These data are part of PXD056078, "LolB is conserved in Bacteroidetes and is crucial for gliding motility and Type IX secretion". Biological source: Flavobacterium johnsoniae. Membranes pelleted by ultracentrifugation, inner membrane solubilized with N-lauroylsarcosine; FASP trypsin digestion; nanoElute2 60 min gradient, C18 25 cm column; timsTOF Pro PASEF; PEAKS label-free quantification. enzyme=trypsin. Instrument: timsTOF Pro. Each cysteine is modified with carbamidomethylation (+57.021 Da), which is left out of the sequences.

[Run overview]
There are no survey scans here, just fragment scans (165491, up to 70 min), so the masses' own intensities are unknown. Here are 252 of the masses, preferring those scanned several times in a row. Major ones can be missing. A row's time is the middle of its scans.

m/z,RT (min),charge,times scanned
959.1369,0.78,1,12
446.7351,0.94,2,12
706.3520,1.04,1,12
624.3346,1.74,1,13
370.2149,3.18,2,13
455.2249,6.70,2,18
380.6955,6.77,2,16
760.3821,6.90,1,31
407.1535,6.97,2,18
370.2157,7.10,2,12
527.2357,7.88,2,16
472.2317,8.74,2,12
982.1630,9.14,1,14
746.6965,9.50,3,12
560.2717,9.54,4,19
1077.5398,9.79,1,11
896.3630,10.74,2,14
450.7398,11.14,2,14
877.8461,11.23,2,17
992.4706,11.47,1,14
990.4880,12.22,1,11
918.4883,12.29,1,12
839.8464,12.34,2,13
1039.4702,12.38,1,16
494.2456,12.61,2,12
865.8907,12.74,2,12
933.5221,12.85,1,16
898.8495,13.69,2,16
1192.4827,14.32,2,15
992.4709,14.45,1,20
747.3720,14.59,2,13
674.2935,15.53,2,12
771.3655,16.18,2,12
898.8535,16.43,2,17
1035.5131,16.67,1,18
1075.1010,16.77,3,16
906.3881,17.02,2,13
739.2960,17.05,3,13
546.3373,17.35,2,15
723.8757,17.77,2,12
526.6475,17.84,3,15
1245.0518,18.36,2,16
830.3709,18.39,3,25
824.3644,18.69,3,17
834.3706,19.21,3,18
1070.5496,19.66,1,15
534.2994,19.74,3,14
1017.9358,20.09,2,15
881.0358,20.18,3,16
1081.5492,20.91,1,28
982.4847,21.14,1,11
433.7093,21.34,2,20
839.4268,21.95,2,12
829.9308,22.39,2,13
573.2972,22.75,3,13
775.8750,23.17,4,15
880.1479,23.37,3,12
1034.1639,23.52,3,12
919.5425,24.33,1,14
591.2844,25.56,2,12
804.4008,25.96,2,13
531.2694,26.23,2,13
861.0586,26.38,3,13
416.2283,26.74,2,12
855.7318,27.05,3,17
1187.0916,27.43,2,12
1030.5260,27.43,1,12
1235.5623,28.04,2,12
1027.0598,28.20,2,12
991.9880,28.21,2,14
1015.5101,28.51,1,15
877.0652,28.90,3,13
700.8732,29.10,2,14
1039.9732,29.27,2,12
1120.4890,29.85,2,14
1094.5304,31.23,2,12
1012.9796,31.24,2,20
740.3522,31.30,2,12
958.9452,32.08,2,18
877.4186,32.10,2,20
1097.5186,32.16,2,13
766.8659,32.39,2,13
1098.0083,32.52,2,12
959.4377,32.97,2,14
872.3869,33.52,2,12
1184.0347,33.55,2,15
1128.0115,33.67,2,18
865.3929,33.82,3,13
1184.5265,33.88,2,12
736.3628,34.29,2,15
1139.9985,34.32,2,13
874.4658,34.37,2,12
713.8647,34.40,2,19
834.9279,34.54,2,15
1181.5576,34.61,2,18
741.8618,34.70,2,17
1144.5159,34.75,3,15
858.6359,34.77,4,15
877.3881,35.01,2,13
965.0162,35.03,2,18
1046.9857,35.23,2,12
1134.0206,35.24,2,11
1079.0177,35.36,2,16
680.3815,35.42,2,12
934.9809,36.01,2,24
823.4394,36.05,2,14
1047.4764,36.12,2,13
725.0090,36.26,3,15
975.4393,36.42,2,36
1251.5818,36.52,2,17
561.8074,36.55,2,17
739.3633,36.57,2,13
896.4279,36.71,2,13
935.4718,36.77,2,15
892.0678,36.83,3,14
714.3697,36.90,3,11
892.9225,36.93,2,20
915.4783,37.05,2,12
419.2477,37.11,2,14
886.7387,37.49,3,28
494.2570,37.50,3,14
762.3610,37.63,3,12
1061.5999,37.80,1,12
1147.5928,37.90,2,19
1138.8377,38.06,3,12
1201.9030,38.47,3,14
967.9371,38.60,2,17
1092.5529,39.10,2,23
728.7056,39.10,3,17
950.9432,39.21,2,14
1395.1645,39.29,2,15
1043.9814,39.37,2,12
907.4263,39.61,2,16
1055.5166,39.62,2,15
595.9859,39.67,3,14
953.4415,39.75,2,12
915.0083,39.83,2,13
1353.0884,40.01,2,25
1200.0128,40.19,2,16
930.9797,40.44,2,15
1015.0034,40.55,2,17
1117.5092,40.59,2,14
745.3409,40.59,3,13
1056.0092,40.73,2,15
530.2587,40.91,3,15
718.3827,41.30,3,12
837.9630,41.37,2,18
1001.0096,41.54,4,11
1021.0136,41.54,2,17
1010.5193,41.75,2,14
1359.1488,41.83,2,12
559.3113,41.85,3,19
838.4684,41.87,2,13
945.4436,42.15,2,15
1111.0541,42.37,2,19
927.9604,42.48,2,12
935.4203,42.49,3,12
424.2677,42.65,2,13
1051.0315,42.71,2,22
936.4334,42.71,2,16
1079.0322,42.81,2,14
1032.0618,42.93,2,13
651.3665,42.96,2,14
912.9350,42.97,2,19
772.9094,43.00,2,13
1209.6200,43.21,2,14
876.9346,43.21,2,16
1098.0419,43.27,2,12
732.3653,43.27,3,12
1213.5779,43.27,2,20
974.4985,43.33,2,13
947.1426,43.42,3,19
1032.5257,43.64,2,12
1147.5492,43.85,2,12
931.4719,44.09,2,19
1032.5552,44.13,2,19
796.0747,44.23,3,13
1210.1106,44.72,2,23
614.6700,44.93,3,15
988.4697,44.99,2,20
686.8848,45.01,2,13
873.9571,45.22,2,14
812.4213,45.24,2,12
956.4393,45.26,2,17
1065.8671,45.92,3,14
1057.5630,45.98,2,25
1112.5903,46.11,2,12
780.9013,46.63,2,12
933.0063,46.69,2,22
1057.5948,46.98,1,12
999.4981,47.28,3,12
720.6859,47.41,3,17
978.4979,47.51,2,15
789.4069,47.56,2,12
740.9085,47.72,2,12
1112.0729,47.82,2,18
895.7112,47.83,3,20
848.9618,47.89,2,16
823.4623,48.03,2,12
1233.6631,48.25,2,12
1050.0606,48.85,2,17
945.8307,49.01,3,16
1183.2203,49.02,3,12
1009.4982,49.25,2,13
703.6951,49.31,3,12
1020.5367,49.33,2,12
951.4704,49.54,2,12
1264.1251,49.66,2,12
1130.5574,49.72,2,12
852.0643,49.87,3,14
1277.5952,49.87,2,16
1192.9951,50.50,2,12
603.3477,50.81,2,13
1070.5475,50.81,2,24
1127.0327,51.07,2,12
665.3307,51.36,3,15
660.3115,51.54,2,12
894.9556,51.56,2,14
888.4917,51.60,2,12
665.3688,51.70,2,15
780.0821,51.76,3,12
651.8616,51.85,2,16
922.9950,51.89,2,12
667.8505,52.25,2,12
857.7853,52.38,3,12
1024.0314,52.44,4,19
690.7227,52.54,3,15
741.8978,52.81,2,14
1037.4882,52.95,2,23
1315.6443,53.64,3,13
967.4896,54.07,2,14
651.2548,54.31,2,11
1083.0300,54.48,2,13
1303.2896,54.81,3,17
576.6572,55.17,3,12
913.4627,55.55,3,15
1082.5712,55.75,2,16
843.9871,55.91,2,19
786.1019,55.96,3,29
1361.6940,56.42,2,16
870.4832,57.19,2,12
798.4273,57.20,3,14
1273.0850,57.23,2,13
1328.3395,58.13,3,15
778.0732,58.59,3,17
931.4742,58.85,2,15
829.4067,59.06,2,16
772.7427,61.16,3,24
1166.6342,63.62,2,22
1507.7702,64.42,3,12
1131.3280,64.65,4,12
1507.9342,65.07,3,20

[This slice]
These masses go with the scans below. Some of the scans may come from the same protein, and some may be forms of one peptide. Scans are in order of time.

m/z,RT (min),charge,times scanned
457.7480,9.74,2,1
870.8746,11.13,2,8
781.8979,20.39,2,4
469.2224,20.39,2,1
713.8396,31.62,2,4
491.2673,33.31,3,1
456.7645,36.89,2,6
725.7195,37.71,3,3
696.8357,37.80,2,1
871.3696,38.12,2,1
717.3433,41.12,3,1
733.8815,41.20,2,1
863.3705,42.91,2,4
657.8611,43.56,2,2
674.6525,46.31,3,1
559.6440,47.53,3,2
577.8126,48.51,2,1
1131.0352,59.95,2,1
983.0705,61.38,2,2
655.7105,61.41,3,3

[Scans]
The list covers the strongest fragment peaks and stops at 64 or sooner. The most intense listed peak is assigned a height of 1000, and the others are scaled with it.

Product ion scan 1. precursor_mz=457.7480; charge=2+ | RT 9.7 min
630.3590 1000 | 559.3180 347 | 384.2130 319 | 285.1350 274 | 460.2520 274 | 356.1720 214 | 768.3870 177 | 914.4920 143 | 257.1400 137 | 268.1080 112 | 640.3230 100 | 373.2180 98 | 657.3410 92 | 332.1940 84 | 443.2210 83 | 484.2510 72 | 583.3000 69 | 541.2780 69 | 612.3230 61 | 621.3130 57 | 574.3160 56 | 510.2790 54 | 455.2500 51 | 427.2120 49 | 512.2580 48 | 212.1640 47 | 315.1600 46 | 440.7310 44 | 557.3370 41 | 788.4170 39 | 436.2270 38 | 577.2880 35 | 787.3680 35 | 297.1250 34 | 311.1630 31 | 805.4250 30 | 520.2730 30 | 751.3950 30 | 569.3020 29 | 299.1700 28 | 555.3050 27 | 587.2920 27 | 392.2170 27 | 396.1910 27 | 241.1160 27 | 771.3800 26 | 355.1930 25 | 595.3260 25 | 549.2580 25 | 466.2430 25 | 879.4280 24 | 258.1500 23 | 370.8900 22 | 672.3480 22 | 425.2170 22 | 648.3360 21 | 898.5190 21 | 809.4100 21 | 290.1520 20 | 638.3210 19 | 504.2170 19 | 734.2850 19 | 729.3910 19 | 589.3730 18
Likeliest peptide: FHAVGAGQK
Match probability: 99%
Assignments: 332.1940 y3 | 460.2520 y5 | 559.3180 y6 | 630.3590 y7 | 384.2130 y8^2 | 285.1350 b2 | 356.1720 b3 | 512.2580 b5 | 583.3000 b6 | 640.3230 b7 | 768.3870 b8 | 443.2210 y5-NH3 | 257.1400 a2 | 555.3050 a6 | 612.3230 a7 | 914.4920 p | 299.1700 int(AVGA)

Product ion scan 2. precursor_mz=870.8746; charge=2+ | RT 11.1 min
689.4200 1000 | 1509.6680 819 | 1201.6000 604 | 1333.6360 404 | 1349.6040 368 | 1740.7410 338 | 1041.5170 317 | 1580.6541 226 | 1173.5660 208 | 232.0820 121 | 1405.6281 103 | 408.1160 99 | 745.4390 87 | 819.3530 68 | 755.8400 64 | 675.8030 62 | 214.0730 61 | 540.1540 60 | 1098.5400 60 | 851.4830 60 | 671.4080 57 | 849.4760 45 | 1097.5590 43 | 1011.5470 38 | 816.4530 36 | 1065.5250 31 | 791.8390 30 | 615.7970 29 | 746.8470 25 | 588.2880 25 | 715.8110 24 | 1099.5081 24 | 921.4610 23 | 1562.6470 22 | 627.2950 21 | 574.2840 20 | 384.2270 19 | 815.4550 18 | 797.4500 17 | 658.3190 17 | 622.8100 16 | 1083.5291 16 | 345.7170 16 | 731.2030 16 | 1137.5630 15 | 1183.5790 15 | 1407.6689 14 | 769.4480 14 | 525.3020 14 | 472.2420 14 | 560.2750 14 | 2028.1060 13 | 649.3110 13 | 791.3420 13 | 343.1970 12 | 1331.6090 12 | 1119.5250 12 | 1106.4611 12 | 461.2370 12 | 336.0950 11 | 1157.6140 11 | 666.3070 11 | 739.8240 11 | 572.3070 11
Likeliest peptide: none found

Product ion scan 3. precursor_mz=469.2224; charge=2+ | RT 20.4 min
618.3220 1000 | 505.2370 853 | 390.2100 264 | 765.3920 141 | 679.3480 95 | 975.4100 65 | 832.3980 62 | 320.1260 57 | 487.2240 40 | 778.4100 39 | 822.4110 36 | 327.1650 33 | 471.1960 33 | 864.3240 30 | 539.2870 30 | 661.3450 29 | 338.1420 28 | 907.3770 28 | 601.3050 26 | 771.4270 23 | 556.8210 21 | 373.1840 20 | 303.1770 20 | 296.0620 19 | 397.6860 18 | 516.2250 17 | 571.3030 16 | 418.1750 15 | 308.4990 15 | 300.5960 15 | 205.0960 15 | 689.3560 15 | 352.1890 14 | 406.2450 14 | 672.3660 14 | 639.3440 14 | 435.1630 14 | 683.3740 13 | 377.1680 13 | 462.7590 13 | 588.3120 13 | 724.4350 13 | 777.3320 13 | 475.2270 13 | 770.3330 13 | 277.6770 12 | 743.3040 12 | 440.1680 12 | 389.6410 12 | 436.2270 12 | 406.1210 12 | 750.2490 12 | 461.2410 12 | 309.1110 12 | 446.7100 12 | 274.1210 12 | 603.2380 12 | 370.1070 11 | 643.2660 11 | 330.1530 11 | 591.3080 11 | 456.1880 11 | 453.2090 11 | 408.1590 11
Likeliest peptide: DGFIDSQR
Match probability: 99%
Assignments: 303.1770 y2 | 390.2100 y3 | 505.2370 y4 | 618.3220 y5 | 765.3920 y6 | 822.4110 y7 | 320.1260 b3 | 373.1840 y3-NH3 | 487.2240 y4-H2O | 205.0960 int(GF)

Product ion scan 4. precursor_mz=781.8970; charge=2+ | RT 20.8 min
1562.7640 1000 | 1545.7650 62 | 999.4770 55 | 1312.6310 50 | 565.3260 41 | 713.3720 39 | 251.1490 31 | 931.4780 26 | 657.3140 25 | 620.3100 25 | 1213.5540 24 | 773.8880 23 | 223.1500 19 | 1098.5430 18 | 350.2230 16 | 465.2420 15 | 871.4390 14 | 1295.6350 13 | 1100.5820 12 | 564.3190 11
Likeliest peptide: HIVDVGANHGTWTR
Match probability: 90%
Assignments: 620.3100 y5 | 999.4770 y9 | 1098.5430 y10 | 1213.5540 y11 | 1312.6310 y12 | 713.3720 y13^2 | 251.1490 b2 | 350.2230 b3 | 465.2420 b4 | 564.3190 b5 | 1295.6350 y12-NH3

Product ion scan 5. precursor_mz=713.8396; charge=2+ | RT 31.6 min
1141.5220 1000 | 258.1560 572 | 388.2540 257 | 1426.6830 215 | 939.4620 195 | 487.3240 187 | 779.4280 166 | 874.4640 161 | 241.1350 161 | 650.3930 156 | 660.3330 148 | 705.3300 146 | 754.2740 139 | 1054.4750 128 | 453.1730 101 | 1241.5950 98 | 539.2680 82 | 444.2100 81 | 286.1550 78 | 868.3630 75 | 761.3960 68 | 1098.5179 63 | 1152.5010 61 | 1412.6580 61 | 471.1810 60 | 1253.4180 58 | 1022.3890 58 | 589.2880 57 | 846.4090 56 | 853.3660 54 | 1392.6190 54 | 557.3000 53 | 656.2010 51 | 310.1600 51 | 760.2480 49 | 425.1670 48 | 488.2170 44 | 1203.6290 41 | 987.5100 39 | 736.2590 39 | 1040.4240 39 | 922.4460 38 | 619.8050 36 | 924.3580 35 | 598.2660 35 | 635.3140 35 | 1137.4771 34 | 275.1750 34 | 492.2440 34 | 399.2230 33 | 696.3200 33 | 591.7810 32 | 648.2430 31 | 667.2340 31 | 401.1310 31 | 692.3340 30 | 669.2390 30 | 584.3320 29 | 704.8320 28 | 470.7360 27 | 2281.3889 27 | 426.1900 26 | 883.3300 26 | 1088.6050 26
Likeliest peptide: WVSDCEYVLQK
Match probability: 99%
Assignments: 275.1750 y2 | 388.2540 y3 | 487.3240 y4 | 650.3930 y5 | 779.4280 y6 | 939.4620 y7 | 1054.4750 y8 | 1141.5220 y9 | 286.1550 b2 | 488.2170 b4 | 648.2430 b5 | 1152.5010 b9 | 922.4460 y7-NH3 | 258.1560 a2 | 704.8320 p-H2O^2 | 705.3300 p-NH3^2

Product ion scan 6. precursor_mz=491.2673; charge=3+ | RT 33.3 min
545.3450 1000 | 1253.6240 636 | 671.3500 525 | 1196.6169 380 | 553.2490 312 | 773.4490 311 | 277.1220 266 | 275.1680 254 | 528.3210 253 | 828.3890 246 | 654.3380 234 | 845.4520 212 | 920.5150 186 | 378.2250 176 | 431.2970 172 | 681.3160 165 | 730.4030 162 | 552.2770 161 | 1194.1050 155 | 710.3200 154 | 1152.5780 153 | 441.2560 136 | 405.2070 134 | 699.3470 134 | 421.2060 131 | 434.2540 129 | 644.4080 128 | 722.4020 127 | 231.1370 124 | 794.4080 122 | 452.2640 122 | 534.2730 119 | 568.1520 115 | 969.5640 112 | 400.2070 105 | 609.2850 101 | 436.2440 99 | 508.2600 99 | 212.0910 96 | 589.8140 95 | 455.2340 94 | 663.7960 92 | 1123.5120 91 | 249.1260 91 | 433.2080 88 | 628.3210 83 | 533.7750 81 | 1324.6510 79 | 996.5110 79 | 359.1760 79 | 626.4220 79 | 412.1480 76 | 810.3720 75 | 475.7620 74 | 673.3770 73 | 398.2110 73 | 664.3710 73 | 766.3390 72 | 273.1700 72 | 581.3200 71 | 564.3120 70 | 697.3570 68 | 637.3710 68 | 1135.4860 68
Likeliest peptide: FKFEFEVNGVKK
Match probability: 99%
Assignments: 431.2970 y4 | 545.3450 y5 | 273.1700 y5^2 | 644.4080 y6 | 773.4490 y7 | 920.5150 y8 | 1196.6169 y10 | 552.2770 b4 | 699.3470 b5 | 828.3890 b6 | 528.3210 y5-NH3 | 378.2250 y7-H2O^2 | 589.8140 y10-H2O^2 | 534.2730 b4-H2O | 810.3720 b6-H2O | 455.2340 b7-H2O^2 | 654.3380 b11-H2O^2 | 671.3500 a5

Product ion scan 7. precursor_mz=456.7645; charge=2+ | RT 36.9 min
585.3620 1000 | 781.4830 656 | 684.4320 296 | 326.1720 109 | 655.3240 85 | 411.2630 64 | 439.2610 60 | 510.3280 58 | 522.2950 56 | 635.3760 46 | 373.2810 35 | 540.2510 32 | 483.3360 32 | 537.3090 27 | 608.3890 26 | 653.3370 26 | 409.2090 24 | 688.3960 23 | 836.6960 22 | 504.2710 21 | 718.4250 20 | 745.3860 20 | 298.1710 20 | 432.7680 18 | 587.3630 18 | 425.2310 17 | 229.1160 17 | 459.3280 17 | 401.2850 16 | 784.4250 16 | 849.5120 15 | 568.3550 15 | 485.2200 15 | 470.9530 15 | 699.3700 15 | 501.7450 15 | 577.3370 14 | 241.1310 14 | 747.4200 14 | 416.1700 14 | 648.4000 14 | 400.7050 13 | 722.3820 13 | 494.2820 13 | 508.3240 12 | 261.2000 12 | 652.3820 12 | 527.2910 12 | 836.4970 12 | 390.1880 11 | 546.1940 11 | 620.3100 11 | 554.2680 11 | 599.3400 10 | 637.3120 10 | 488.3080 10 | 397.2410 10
Likeliest peptide: MPVPDIIK
Match probability: 99%
Assignments: 373.2810 y3 | 488.3080 y4 | 585.3620 y5 | 684.4320 y6 | 781.4830 y7 | 540.2510 b5 | 653.3370 b6 | 326.1720 int(PDI) | 409.2090 int(PVPD) | 522.2950 int(PVPDI) | 635.3760 int(PVPDII)

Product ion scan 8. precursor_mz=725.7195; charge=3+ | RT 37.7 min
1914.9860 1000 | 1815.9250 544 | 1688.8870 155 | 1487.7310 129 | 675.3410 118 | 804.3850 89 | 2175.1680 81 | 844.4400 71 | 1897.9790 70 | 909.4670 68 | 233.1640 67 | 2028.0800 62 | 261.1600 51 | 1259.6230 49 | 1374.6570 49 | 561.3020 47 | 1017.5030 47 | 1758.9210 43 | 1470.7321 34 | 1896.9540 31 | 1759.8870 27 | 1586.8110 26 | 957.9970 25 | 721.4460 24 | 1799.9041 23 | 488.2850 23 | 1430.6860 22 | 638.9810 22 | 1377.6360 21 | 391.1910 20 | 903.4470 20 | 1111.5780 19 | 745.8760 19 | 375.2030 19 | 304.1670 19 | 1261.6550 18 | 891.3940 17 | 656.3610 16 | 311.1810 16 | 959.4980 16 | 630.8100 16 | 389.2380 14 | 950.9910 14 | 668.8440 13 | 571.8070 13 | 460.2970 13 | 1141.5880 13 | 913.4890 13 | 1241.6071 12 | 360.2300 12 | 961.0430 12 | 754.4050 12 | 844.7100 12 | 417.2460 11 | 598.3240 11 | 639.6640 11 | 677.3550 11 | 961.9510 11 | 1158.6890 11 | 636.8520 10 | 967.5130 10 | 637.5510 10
Likeliest peptide: no peptide assigned

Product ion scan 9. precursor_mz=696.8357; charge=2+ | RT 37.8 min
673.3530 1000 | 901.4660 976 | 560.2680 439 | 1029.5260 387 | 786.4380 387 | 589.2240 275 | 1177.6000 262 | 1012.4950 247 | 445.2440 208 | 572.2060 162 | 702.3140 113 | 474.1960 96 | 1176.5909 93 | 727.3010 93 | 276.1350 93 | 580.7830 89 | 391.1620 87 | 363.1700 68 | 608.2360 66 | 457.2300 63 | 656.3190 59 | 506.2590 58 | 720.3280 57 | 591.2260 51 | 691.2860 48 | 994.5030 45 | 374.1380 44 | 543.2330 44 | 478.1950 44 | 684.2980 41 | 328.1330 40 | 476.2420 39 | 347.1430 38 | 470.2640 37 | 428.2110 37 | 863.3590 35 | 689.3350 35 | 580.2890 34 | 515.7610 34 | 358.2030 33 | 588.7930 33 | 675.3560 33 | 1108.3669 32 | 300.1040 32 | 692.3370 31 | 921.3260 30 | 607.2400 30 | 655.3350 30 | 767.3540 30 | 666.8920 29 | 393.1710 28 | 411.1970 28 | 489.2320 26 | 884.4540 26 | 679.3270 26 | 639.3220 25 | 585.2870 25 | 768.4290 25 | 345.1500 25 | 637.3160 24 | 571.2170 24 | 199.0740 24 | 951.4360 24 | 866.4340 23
Likeliest peptide: ESFQDILDSNPK
Match probability: 99%
Assignments: 445.2440 y4 | 560.2680 y5 | 673.3530 y6 | 786.4380 y7 | 901.4660 y8 | 1029.5260 y9 | 1176.5909 y10 | 588.7930 y10^2 | 607.2400 b5 | 720.3280 b6 | 428.2110 y4-NH3 | 655.3350 y6-H2O | 656.3190 y6-NH3 | 768.4290 y7-H2O | 1012.4950 y9-NH3 | 506.2590 y9-H2O^2 | 580.2890 y10-NH3^2 | 199.0740 b2-H2O | 474.1960 b4-H2O | 589.2240 b5-H2O | 702.3140 b6-H2O | 276.1350 int(FQ) | 363.1700 int(SFQ) | 391.1620 int(FQD) | 457.2300 int(DILD) | 470.2640 int(QDIL) | 478.1950 int(SFQD)

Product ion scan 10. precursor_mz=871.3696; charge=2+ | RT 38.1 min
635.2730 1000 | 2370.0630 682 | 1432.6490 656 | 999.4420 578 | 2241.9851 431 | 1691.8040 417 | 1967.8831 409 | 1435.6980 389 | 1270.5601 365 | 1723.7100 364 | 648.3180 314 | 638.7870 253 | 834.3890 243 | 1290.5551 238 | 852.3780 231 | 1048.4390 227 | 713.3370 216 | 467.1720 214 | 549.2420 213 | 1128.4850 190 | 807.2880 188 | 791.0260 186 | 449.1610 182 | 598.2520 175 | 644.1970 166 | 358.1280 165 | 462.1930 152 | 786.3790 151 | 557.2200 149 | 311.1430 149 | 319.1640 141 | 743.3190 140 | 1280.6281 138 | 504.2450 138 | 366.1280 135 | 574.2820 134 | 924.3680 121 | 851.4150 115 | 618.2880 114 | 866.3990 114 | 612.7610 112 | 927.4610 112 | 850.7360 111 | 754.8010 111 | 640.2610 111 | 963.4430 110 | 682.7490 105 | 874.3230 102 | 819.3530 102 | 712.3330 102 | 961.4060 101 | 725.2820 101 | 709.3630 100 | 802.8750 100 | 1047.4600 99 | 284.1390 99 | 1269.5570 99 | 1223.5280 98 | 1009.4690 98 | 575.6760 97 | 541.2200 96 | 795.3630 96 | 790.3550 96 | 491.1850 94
Likeliest peptide: DSYTFEFGM[Oxidation]VGSEEK
Match probability: 99%
Assignments: 549.2420 y5 | 648.3180 y6 | 795.3630 y7 | 852.3780 y8 | 999.4420 y9 | 1128.4850 y10 | 366.1280 b3 | 467.1720 b4 | 449.1610 b4-H2O | 725.2820 b6-H2O

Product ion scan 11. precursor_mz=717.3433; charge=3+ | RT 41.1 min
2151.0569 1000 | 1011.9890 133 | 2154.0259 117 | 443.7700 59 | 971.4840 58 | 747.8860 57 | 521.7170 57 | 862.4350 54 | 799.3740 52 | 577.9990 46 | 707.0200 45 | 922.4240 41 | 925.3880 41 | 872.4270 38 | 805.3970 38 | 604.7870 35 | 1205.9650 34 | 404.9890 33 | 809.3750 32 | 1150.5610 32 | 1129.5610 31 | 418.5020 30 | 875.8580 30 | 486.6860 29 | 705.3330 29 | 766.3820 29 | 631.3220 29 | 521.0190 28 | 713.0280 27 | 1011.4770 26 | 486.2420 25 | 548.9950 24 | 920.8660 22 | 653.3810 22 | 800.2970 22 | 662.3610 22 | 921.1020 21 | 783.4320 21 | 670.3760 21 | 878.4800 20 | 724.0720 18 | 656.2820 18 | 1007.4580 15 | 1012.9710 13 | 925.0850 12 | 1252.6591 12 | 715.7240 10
Likeliest peptide: KGSFLFTIVDRDDSCSFR
Match probability: 60%
Close rivals: another sequence or form (prob. 40%)
Assignments: 656.2820 y5 | 521.7170 y8^2 | 809.3750 y13^2 | 1011.4770 y17^2 | 747.8860 b13^2 | 662.3610 b6-H2O

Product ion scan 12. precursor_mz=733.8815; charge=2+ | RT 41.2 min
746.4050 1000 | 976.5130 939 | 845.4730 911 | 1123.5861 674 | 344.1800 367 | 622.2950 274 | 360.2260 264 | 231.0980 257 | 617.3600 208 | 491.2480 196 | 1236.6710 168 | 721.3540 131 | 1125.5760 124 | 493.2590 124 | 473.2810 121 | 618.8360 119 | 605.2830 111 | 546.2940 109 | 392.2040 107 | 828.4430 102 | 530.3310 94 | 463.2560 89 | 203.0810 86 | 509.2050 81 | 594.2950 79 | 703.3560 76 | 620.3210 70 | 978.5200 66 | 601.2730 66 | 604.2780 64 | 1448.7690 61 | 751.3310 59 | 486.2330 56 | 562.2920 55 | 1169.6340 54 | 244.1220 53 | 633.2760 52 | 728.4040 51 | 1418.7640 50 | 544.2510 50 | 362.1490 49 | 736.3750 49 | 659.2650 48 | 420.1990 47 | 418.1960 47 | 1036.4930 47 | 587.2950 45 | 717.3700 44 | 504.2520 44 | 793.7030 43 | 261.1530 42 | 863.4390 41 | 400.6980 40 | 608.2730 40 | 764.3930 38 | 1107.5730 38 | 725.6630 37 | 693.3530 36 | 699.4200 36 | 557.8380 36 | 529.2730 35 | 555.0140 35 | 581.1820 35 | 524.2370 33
Likeliest peptide: TEIFMVESGIVNK
Match probability: 99%
Assignments: 261.1530 y2 | 360.2260 y3 | 530.3310 y5 | 617.3600 y6 | 746.4050 y7 | 845.4730 y8 | 976.5130 y9 | 1123.5861 y10 | 562.2920 y10^2 | 1236.6710 y11 | 618.8360 y11^2 | 231.0980 b2 | 344.1800 b3 | 491.2480 b4 | 622.2950 b5 | 721.3540 b6 | 728.4040 y7-H2O | 828.4430 y8-NH3 | 604.2780 b5-H2O | 703.3560 b6-H2O | 463.2560 a4 | 594.2950 a5

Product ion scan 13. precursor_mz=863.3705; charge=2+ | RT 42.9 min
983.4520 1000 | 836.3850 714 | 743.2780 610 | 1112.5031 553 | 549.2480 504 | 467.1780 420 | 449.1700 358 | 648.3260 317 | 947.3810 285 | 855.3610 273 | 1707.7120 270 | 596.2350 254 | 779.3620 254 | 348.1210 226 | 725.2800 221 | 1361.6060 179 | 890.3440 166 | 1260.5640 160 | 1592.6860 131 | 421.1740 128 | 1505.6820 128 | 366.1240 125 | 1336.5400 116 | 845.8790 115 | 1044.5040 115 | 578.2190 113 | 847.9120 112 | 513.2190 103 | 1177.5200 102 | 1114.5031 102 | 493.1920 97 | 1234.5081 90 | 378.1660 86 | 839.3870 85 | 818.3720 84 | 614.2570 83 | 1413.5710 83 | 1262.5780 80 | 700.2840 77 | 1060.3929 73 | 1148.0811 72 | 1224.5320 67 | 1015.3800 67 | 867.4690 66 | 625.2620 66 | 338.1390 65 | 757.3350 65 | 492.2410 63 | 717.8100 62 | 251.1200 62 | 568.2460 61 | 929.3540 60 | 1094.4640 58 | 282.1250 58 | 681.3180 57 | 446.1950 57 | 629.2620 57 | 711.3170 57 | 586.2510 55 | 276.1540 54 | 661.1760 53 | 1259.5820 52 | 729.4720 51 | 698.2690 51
Against scan 10, this peptide measures about 16.00 Da lighter. Recurring here: scan 10's b3, b4, y5 and y6. Shifted by that mass: that scan's y7 to 779.3620, y8 to 836.3850, y9 to 983.4520, y10 to 1112.5031.
Likeliest peptide: DSYTFEFGMVGSEEK
Match probability: 99%
Assignments: 276.1540 y2 | 549.2480 y5 | 648.3260 y6 | 779.3620 y7 | 836.3850 y8 | 983.4520 y9 | 1112.5031 y10 | 1259.5820 y11 | 366.1240 b3 | 467.1780 b4 | 614.2570 b5 | 743.2780 b6 | 890.3440 b7 | 947.3810 b8 | 1234.5081 b11 | 818.3720 y8-H2O | 1094.4640 y10-H2O | 1505.6820 y13-H2O | 1592.6860 y14-H2O | 348.1210 b3-H2O | 449.1700 b4-H2O | 596.2350 b5-H2O | 725.2800 b6-H2O | 929.3540 b8-H2O | 1060.3929 b9-H2O | 338.1390 a3 | 586.2510 a5 | 378.1660 int(TFE)

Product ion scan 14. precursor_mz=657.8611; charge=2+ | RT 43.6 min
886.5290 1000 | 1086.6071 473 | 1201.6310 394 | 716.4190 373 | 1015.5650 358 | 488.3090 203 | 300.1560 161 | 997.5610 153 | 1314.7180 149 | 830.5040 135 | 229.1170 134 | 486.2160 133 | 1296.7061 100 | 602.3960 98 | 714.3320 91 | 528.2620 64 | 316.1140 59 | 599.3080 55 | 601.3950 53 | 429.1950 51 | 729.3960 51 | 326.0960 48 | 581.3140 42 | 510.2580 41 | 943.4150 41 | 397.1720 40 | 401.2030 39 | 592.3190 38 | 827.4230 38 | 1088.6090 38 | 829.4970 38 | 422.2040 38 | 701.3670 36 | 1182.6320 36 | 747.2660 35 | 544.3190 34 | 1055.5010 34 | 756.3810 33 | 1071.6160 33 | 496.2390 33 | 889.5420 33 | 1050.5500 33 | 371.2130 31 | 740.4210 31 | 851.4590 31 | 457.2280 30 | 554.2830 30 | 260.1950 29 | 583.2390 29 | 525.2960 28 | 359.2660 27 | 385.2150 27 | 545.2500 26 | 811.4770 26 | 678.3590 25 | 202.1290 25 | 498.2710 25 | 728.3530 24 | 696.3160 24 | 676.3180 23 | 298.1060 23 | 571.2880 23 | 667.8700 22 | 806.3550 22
Likeliest peptide: IDAEGLDIEVLK
Match probability: 99%
Assignments: 260.1950 y2 | 359.2660 y3 | 488.3090 y4 | 601.3950 y5 | 716.4190 y6 | 829.4970 y7 | 886.5290 y8 | 1015.5650 y9 | 1086.6071 y10 | 1201.6310 y11 | 229.1170 b2 | 300.1560 b3 | 429.1950 b4 | 486.2160 b5 | 599.3080 b6 | 714.3320 b7 | 827.4230 b8 | 811.4770 y7-H2O | 997.5610 y9-H2O | 592.3190 y11-H2O^2 | 696.3160 b7-H2O | 401.2030 a4 | 1314.7180 p | 298.1060 int(DAE-H2O) | 316.1140 int(DAE) | 457.2280 int(DIEV)

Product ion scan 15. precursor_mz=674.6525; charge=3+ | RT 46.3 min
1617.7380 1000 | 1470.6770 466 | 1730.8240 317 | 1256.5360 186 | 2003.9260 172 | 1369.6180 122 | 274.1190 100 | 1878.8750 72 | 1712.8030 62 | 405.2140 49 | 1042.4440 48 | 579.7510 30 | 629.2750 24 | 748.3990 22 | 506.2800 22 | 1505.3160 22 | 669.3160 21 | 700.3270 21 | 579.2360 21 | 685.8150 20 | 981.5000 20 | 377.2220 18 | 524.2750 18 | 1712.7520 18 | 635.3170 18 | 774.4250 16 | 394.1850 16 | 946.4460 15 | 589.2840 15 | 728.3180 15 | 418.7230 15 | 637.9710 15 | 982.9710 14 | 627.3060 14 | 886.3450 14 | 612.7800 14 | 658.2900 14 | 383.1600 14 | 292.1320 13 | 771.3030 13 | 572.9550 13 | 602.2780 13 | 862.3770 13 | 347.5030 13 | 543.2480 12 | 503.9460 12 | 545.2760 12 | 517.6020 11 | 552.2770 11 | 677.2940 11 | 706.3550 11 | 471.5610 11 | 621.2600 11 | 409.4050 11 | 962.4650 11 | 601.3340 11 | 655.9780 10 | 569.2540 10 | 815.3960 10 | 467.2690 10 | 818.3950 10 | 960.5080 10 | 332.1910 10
Likeliest peptide: GSFLFTIVDRDDSCSFR
Match probability: 99%
Assignments: 569.2540 y4 | 771.3030 y6 | 886.3450 y7 | 1042.4440 y8 | 579.2360 y9^2 | 1256.5360 y10 | 1369.6180 y11 | 1470.6770 y12 | 1617.7380 y13 | 1730.8240 y14 | 982.9710 y16^2 | 292.1320 b3 | 405.2140 b4 | 552.2770 b5 | 1712.8030 y14-H2O | 274.1190 b3-H2O | 635.3170 b6-H2O | 748.3990 b7-H2O | 377.2220 a4

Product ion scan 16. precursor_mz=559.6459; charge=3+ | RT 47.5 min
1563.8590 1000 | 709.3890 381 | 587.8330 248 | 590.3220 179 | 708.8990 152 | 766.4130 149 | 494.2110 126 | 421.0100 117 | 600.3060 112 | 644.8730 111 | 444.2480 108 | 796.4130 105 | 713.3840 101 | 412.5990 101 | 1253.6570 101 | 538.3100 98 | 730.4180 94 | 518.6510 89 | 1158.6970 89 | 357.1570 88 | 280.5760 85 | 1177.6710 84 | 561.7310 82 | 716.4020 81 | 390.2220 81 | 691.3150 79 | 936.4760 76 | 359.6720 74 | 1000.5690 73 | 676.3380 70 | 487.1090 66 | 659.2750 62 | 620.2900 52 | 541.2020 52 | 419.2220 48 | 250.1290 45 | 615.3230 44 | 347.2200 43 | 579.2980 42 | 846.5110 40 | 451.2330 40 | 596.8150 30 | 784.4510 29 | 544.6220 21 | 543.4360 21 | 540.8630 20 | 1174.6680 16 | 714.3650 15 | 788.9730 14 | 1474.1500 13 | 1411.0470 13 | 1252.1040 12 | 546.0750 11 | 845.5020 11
Likeliest peptide: LFEITDLNRPFALK
Match probability: 85%
Close rivals: another sequence or form (prob. 15%)
Assignments: 845.5020 y7 | 1174.6680 y10 | 587.8330 y10^2 | 708.8990 y12^2 | 1563.8590 y13 | 709.3890 b12^2

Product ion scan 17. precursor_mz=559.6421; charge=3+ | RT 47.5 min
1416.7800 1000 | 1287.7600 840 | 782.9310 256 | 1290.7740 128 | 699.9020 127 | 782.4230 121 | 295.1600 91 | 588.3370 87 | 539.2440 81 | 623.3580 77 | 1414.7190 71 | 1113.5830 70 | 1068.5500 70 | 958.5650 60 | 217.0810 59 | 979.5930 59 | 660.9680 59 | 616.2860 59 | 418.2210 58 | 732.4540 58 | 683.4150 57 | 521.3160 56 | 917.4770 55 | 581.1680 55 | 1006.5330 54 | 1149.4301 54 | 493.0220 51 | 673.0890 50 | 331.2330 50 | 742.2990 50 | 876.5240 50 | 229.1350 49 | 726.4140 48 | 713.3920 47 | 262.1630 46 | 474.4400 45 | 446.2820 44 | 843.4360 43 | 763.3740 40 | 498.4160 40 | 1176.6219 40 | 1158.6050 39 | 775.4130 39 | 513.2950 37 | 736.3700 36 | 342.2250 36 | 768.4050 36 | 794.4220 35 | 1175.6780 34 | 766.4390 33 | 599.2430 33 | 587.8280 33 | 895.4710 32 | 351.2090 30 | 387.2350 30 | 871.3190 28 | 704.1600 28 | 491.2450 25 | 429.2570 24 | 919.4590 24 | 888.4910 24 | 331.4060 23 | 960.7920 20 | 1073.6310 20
Likeliest peptide: LFEITDLNRPFALK
Match probability: 80%
Close rivals: another sequence or form (prob. 20%)
Assignments: 331.2330 y3 | 958.5650 y8 | 1073.6310 y9 | 587.8280 y10^2 | 1287.7600 y11 | 1416.7800 y12 | 782.4230 y13^2 | 699.9020 y12-H2O^2 | 217.0810 int(TD) | 491.2450 int(FEIT)

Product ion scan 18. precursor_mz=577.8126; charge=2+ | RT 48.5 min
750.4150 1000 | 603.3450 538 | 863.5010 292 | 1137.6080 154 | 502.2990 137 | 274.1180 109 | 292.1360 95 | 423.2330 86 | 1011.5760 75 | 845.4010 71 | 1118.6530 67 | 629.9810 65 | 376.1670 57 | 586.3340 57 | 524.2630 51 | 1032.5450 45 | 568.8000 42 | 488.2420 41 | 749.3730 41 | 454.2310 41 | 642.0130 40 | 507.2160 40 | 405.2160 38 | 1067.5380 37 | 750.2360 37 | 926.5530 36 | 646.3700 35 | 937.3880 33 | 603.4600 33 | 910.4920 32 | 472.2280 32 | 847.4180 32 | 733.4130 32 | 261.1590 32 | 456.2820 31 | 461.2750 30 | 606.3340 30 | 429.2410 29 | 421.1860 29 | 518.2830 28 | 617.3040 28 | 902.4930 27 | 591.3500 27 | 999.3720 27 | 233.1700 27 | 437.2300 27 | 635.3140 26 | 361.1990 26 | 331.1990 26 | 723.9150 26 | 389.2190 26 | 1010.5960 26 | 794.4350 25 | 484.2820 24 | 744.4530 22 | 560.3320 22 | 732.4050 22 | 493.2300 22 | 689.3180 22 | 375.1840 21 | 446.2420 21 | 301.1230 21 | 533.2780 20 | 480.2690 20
Compared with scan 15, this peptide measures about 867.33 Da lighter. Recurring here: that scan's b4. Moved by the same mass: that scan's y10 to 389.2190 (y3 here), y11 to 502.2990 (y4 here), y12 to 603.3450 (y5 here), y13 to 750.4150 (y6 here), y14 to 863.5010 (y7 here).
Likeliest peptide: GSFLFTIVDR
Match probability: 99%
Assignments: 389.2190 y3 | 502.2990 y4 | 603.3450 y5 | 750.4150 y6 | 863.5010 y7 | 405.2160 b4 | 484.2820 y4-H2O | 732.4050 y6-H2O | 274.1180 b3-H2O | 635.3140 b6-H2O | 568.8000 p-H2O^2 | 261.1590 int(FL) | 461.2750 int(FTIV)

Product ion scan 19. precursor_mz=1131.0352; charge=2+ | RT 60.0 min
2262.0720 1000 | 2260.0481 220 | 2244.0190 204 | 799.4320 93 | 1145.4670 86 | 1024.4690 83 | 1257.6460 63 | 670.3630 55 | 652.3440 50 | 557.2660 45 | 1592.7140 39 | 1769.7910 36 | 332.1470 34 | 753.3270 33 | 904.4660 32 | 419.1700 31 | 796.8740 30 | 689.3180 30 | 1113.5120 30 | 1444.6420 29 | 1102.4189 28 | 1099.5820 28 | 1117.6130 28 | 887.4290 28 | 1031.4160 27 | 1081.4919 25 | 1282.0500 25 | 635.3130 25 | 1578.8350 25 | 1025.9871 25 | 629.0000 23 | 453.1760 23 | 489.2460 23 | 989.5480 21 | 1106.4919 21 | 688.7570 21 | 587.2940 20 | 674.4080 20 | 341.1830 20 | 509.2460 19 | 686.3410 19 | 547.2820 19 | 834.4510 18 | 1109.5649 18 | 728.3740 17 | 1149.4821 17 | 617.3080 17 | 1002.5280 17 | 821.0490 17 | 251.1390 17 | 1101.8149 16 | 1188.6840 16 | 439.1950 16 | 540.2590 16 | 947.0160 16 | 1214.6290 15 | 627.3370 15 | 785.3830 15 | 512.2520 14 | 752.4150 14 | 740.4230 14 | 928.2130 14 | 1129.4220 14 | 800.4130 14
Likeliest peptide: TLNNNLFSLVNFMDENGYR
Match probability: 90%
Assignments: 509.2460 y4 | 753.3270 y6 | 1031.4160 y8 | 1145.4670 y9 | 1444.6420 y12 | 557.2660 b5 | 670.3630 b6 | 904.4660 b8 | 652.3440 b6-H2O | 887.4290 b8-NH3 | 1099.5820 b10-NH3

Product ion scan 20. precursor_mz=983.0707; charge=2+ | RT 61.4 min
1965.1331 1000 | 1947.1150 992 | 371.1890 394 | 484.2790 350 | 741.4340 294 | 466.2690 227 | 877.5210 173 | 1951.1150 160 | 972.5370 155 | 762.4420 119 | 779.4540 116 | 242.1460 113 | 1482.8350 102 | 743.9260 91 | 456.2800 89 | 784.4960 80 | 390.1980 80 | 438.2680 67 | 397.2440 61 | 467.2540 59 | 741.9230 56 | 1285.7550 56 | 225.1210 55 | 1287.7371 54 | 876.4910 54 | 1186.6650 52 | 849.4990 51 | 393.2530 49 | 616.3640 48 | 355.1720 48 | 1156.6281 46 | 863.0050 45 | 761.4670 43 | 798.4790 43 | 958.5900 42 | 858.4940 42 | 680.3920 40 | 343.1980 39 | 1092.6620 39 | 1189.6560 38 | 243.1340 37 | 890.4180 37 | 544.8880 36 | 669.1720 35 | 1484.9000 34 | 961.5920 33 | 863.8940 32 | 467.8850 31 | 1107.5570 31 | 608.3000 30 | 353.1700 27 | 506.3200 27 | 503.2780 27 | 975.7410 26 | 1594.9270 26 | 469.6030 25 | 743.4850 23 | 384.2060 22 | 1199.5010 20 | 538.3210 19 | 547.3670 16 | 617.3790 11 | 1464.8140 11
Likeliest peptide: QLEIPVVTLNELLLENK
Match probability: 99%
Assignments: 390.1980 y3 | 503.2780 y4 | 616.3640 y5 | 858.4940 y7 | 972.5370 y8 | 1186.6650 y10 | 1285.7550 y11 | 741.4340 y13^2 | 1594.9270 y14 | 242.1460 b2 | 371.1890 b3 | 484.2790 b4 | 680.3920 b6 | 779.4540 b7 | 1464.8140 y13-NH3 | 225.1210 b2-NH3 | 466.2690 b4-H2O | 467.2540 b4-NH3 | 761.4670 b7-H2O | 762.4420 b7-NH3 | 343.1980 a3 | 456.2800 a4 | 1965.1331 p | 397.2440 int(PVVT)

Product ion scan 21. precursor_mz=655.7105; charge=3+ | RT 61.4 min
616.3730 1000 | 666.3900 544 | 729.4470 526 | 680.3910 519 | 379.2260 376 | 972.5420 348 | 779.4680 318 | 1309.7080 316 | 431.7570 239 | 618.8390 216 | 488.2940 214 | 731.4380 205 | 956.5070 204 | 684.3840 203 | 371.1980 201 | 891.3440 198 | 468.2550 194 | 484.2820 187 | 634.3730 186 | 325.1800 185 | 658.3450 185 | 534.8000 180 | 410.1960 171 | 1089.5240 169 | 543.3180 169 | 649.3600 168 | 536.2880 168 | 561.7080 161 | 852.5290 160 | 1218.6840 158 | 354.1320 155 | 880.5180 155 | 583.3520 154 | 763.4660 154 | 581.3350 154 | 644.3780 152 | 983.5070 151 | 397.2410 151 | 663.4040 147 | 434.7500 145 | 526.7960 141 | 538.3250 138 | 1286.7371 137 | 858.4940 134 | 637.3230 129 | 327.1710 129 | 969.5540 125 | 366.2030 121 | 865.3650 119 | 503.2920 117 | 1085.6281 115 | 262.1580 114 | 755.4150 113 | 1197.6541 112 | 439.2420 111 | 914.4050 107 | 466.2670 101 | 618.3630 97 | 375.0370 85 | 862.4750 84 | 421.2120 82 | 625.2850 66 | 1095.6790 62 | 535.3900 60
Same neutral mass as scan 20, at another charge and at about the same time. Recurring here: scan 20's b3, b4, b6, b7, y5, y7 and y8.
Likeliest peptide: QLEIPVVTLNELLLENK
Match probability: 99%
Assignments: 503.2920 y4 | 616.3730 y5 | 729.4470 y6 | 858.4940 y7 | 972.5420 y8 | 1085.6281 y9 | 543.3180 y9^2 | 371.1980 b3 | 484.2820 b4 | 581.3350 b5 | 680.3910 b6 | 779.4680 b7 | 880.5180 b8 | 534.8000 y9-NH3^2 | 634.3730 y11-H2O^2 | 684.3840 y12-NH3^2 | 466.2670 b4-H2O | 1218.6840 b11-H2O | 852.5290 a8

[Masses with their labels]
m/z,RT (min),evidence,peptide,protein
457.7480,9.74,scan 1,FHAVGAGQK,Methyltransferase FkbM family (A5FN58)
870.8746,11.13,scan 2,no label,-
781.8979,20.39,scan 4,HIVDVGANHGTWTR,Methyltransferase FkbM family (A5FN58)
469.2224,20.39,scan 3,DGFIDSQR,Methyltransferase FkbM family (A5FN58)
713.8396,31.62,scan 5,WVSDCEYVLQK,DNA topoisomerase IV (A0A1J7CPB7)
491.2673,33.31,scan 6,FKFEFEVNGVKK,DNA topoisomerase IV (A0A1J7CPB7)
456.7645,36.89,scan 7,MPVPDIIK,Methyltransferase FkbM family (A5FN58)
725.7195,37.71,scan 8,no label,-
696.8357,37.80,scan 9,ESFQDILDSNPK,Methyltransferase FkbM family (A5FN58)
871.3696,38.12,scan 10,DSYTFEFGM[Oxidation]VGSEEK,DNA topoisomerase IV (A0A1J7CPB7)
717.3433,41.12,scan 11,KGSFLFTIVDRDDSCSFR (uncertain),"Methyltransferase FkbM family (A5FN58), if the peptide is right"
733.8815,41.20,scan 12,TEIFMVESGIVNK,Methyltransferase FkbM family (A5FN58)
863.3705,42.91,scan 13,DSYTFEFGMVGSEEK,DNA topoisomerase IV (A0A1J7CPB7)
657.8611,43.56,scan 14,IDAEGLDIEVLK,Methyltransferase FkbM family (A5FN58)
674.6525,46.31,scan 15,GSFLFTIVDRDDSCSFR,Methyltransferase FkbM family (A5FN58)
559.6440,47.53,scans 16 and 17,LFEITDLNRPFALK,Methyltransferase FkbM family (A5FN58)
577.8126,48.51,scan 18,GSFLFTIVDR,Methyltransferase FkbM family (A5FN58)
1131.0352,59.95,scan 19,TLNNNLFSLVNFMDENGYR,Methyltransferase FkbM family (A5FN58)
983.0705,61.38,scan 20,QLEIPVVTLNELLLENK,Methyltransferase FkbM family (A5FN58)
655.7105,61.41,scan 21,QLEIPVVTLNELLLENK,Methyltransferase FkbM family (A5FN58)

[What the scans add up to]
- Scans 1, 3, 4, 7, 9, 12, 14, 15, 16, 18, 19, 20 and 21: 12 peptides of Methyltransferase FkbM family (Fjoh_0324, A5FN58). These scans cover residues 56-69, 91-102, 105-113, 115-131, 144-180, 189-234 and 247-254 of its 256 residues. Scans 11 and 17 may belong here too.
- Scans 5, 6, 10 and 13: 3 peptides of DNA topoisomerase IV (BKM63_13355, A0A1J7CPB7). These scans cover residues 31-42, 68-78 and 100-114 of its 123 residues.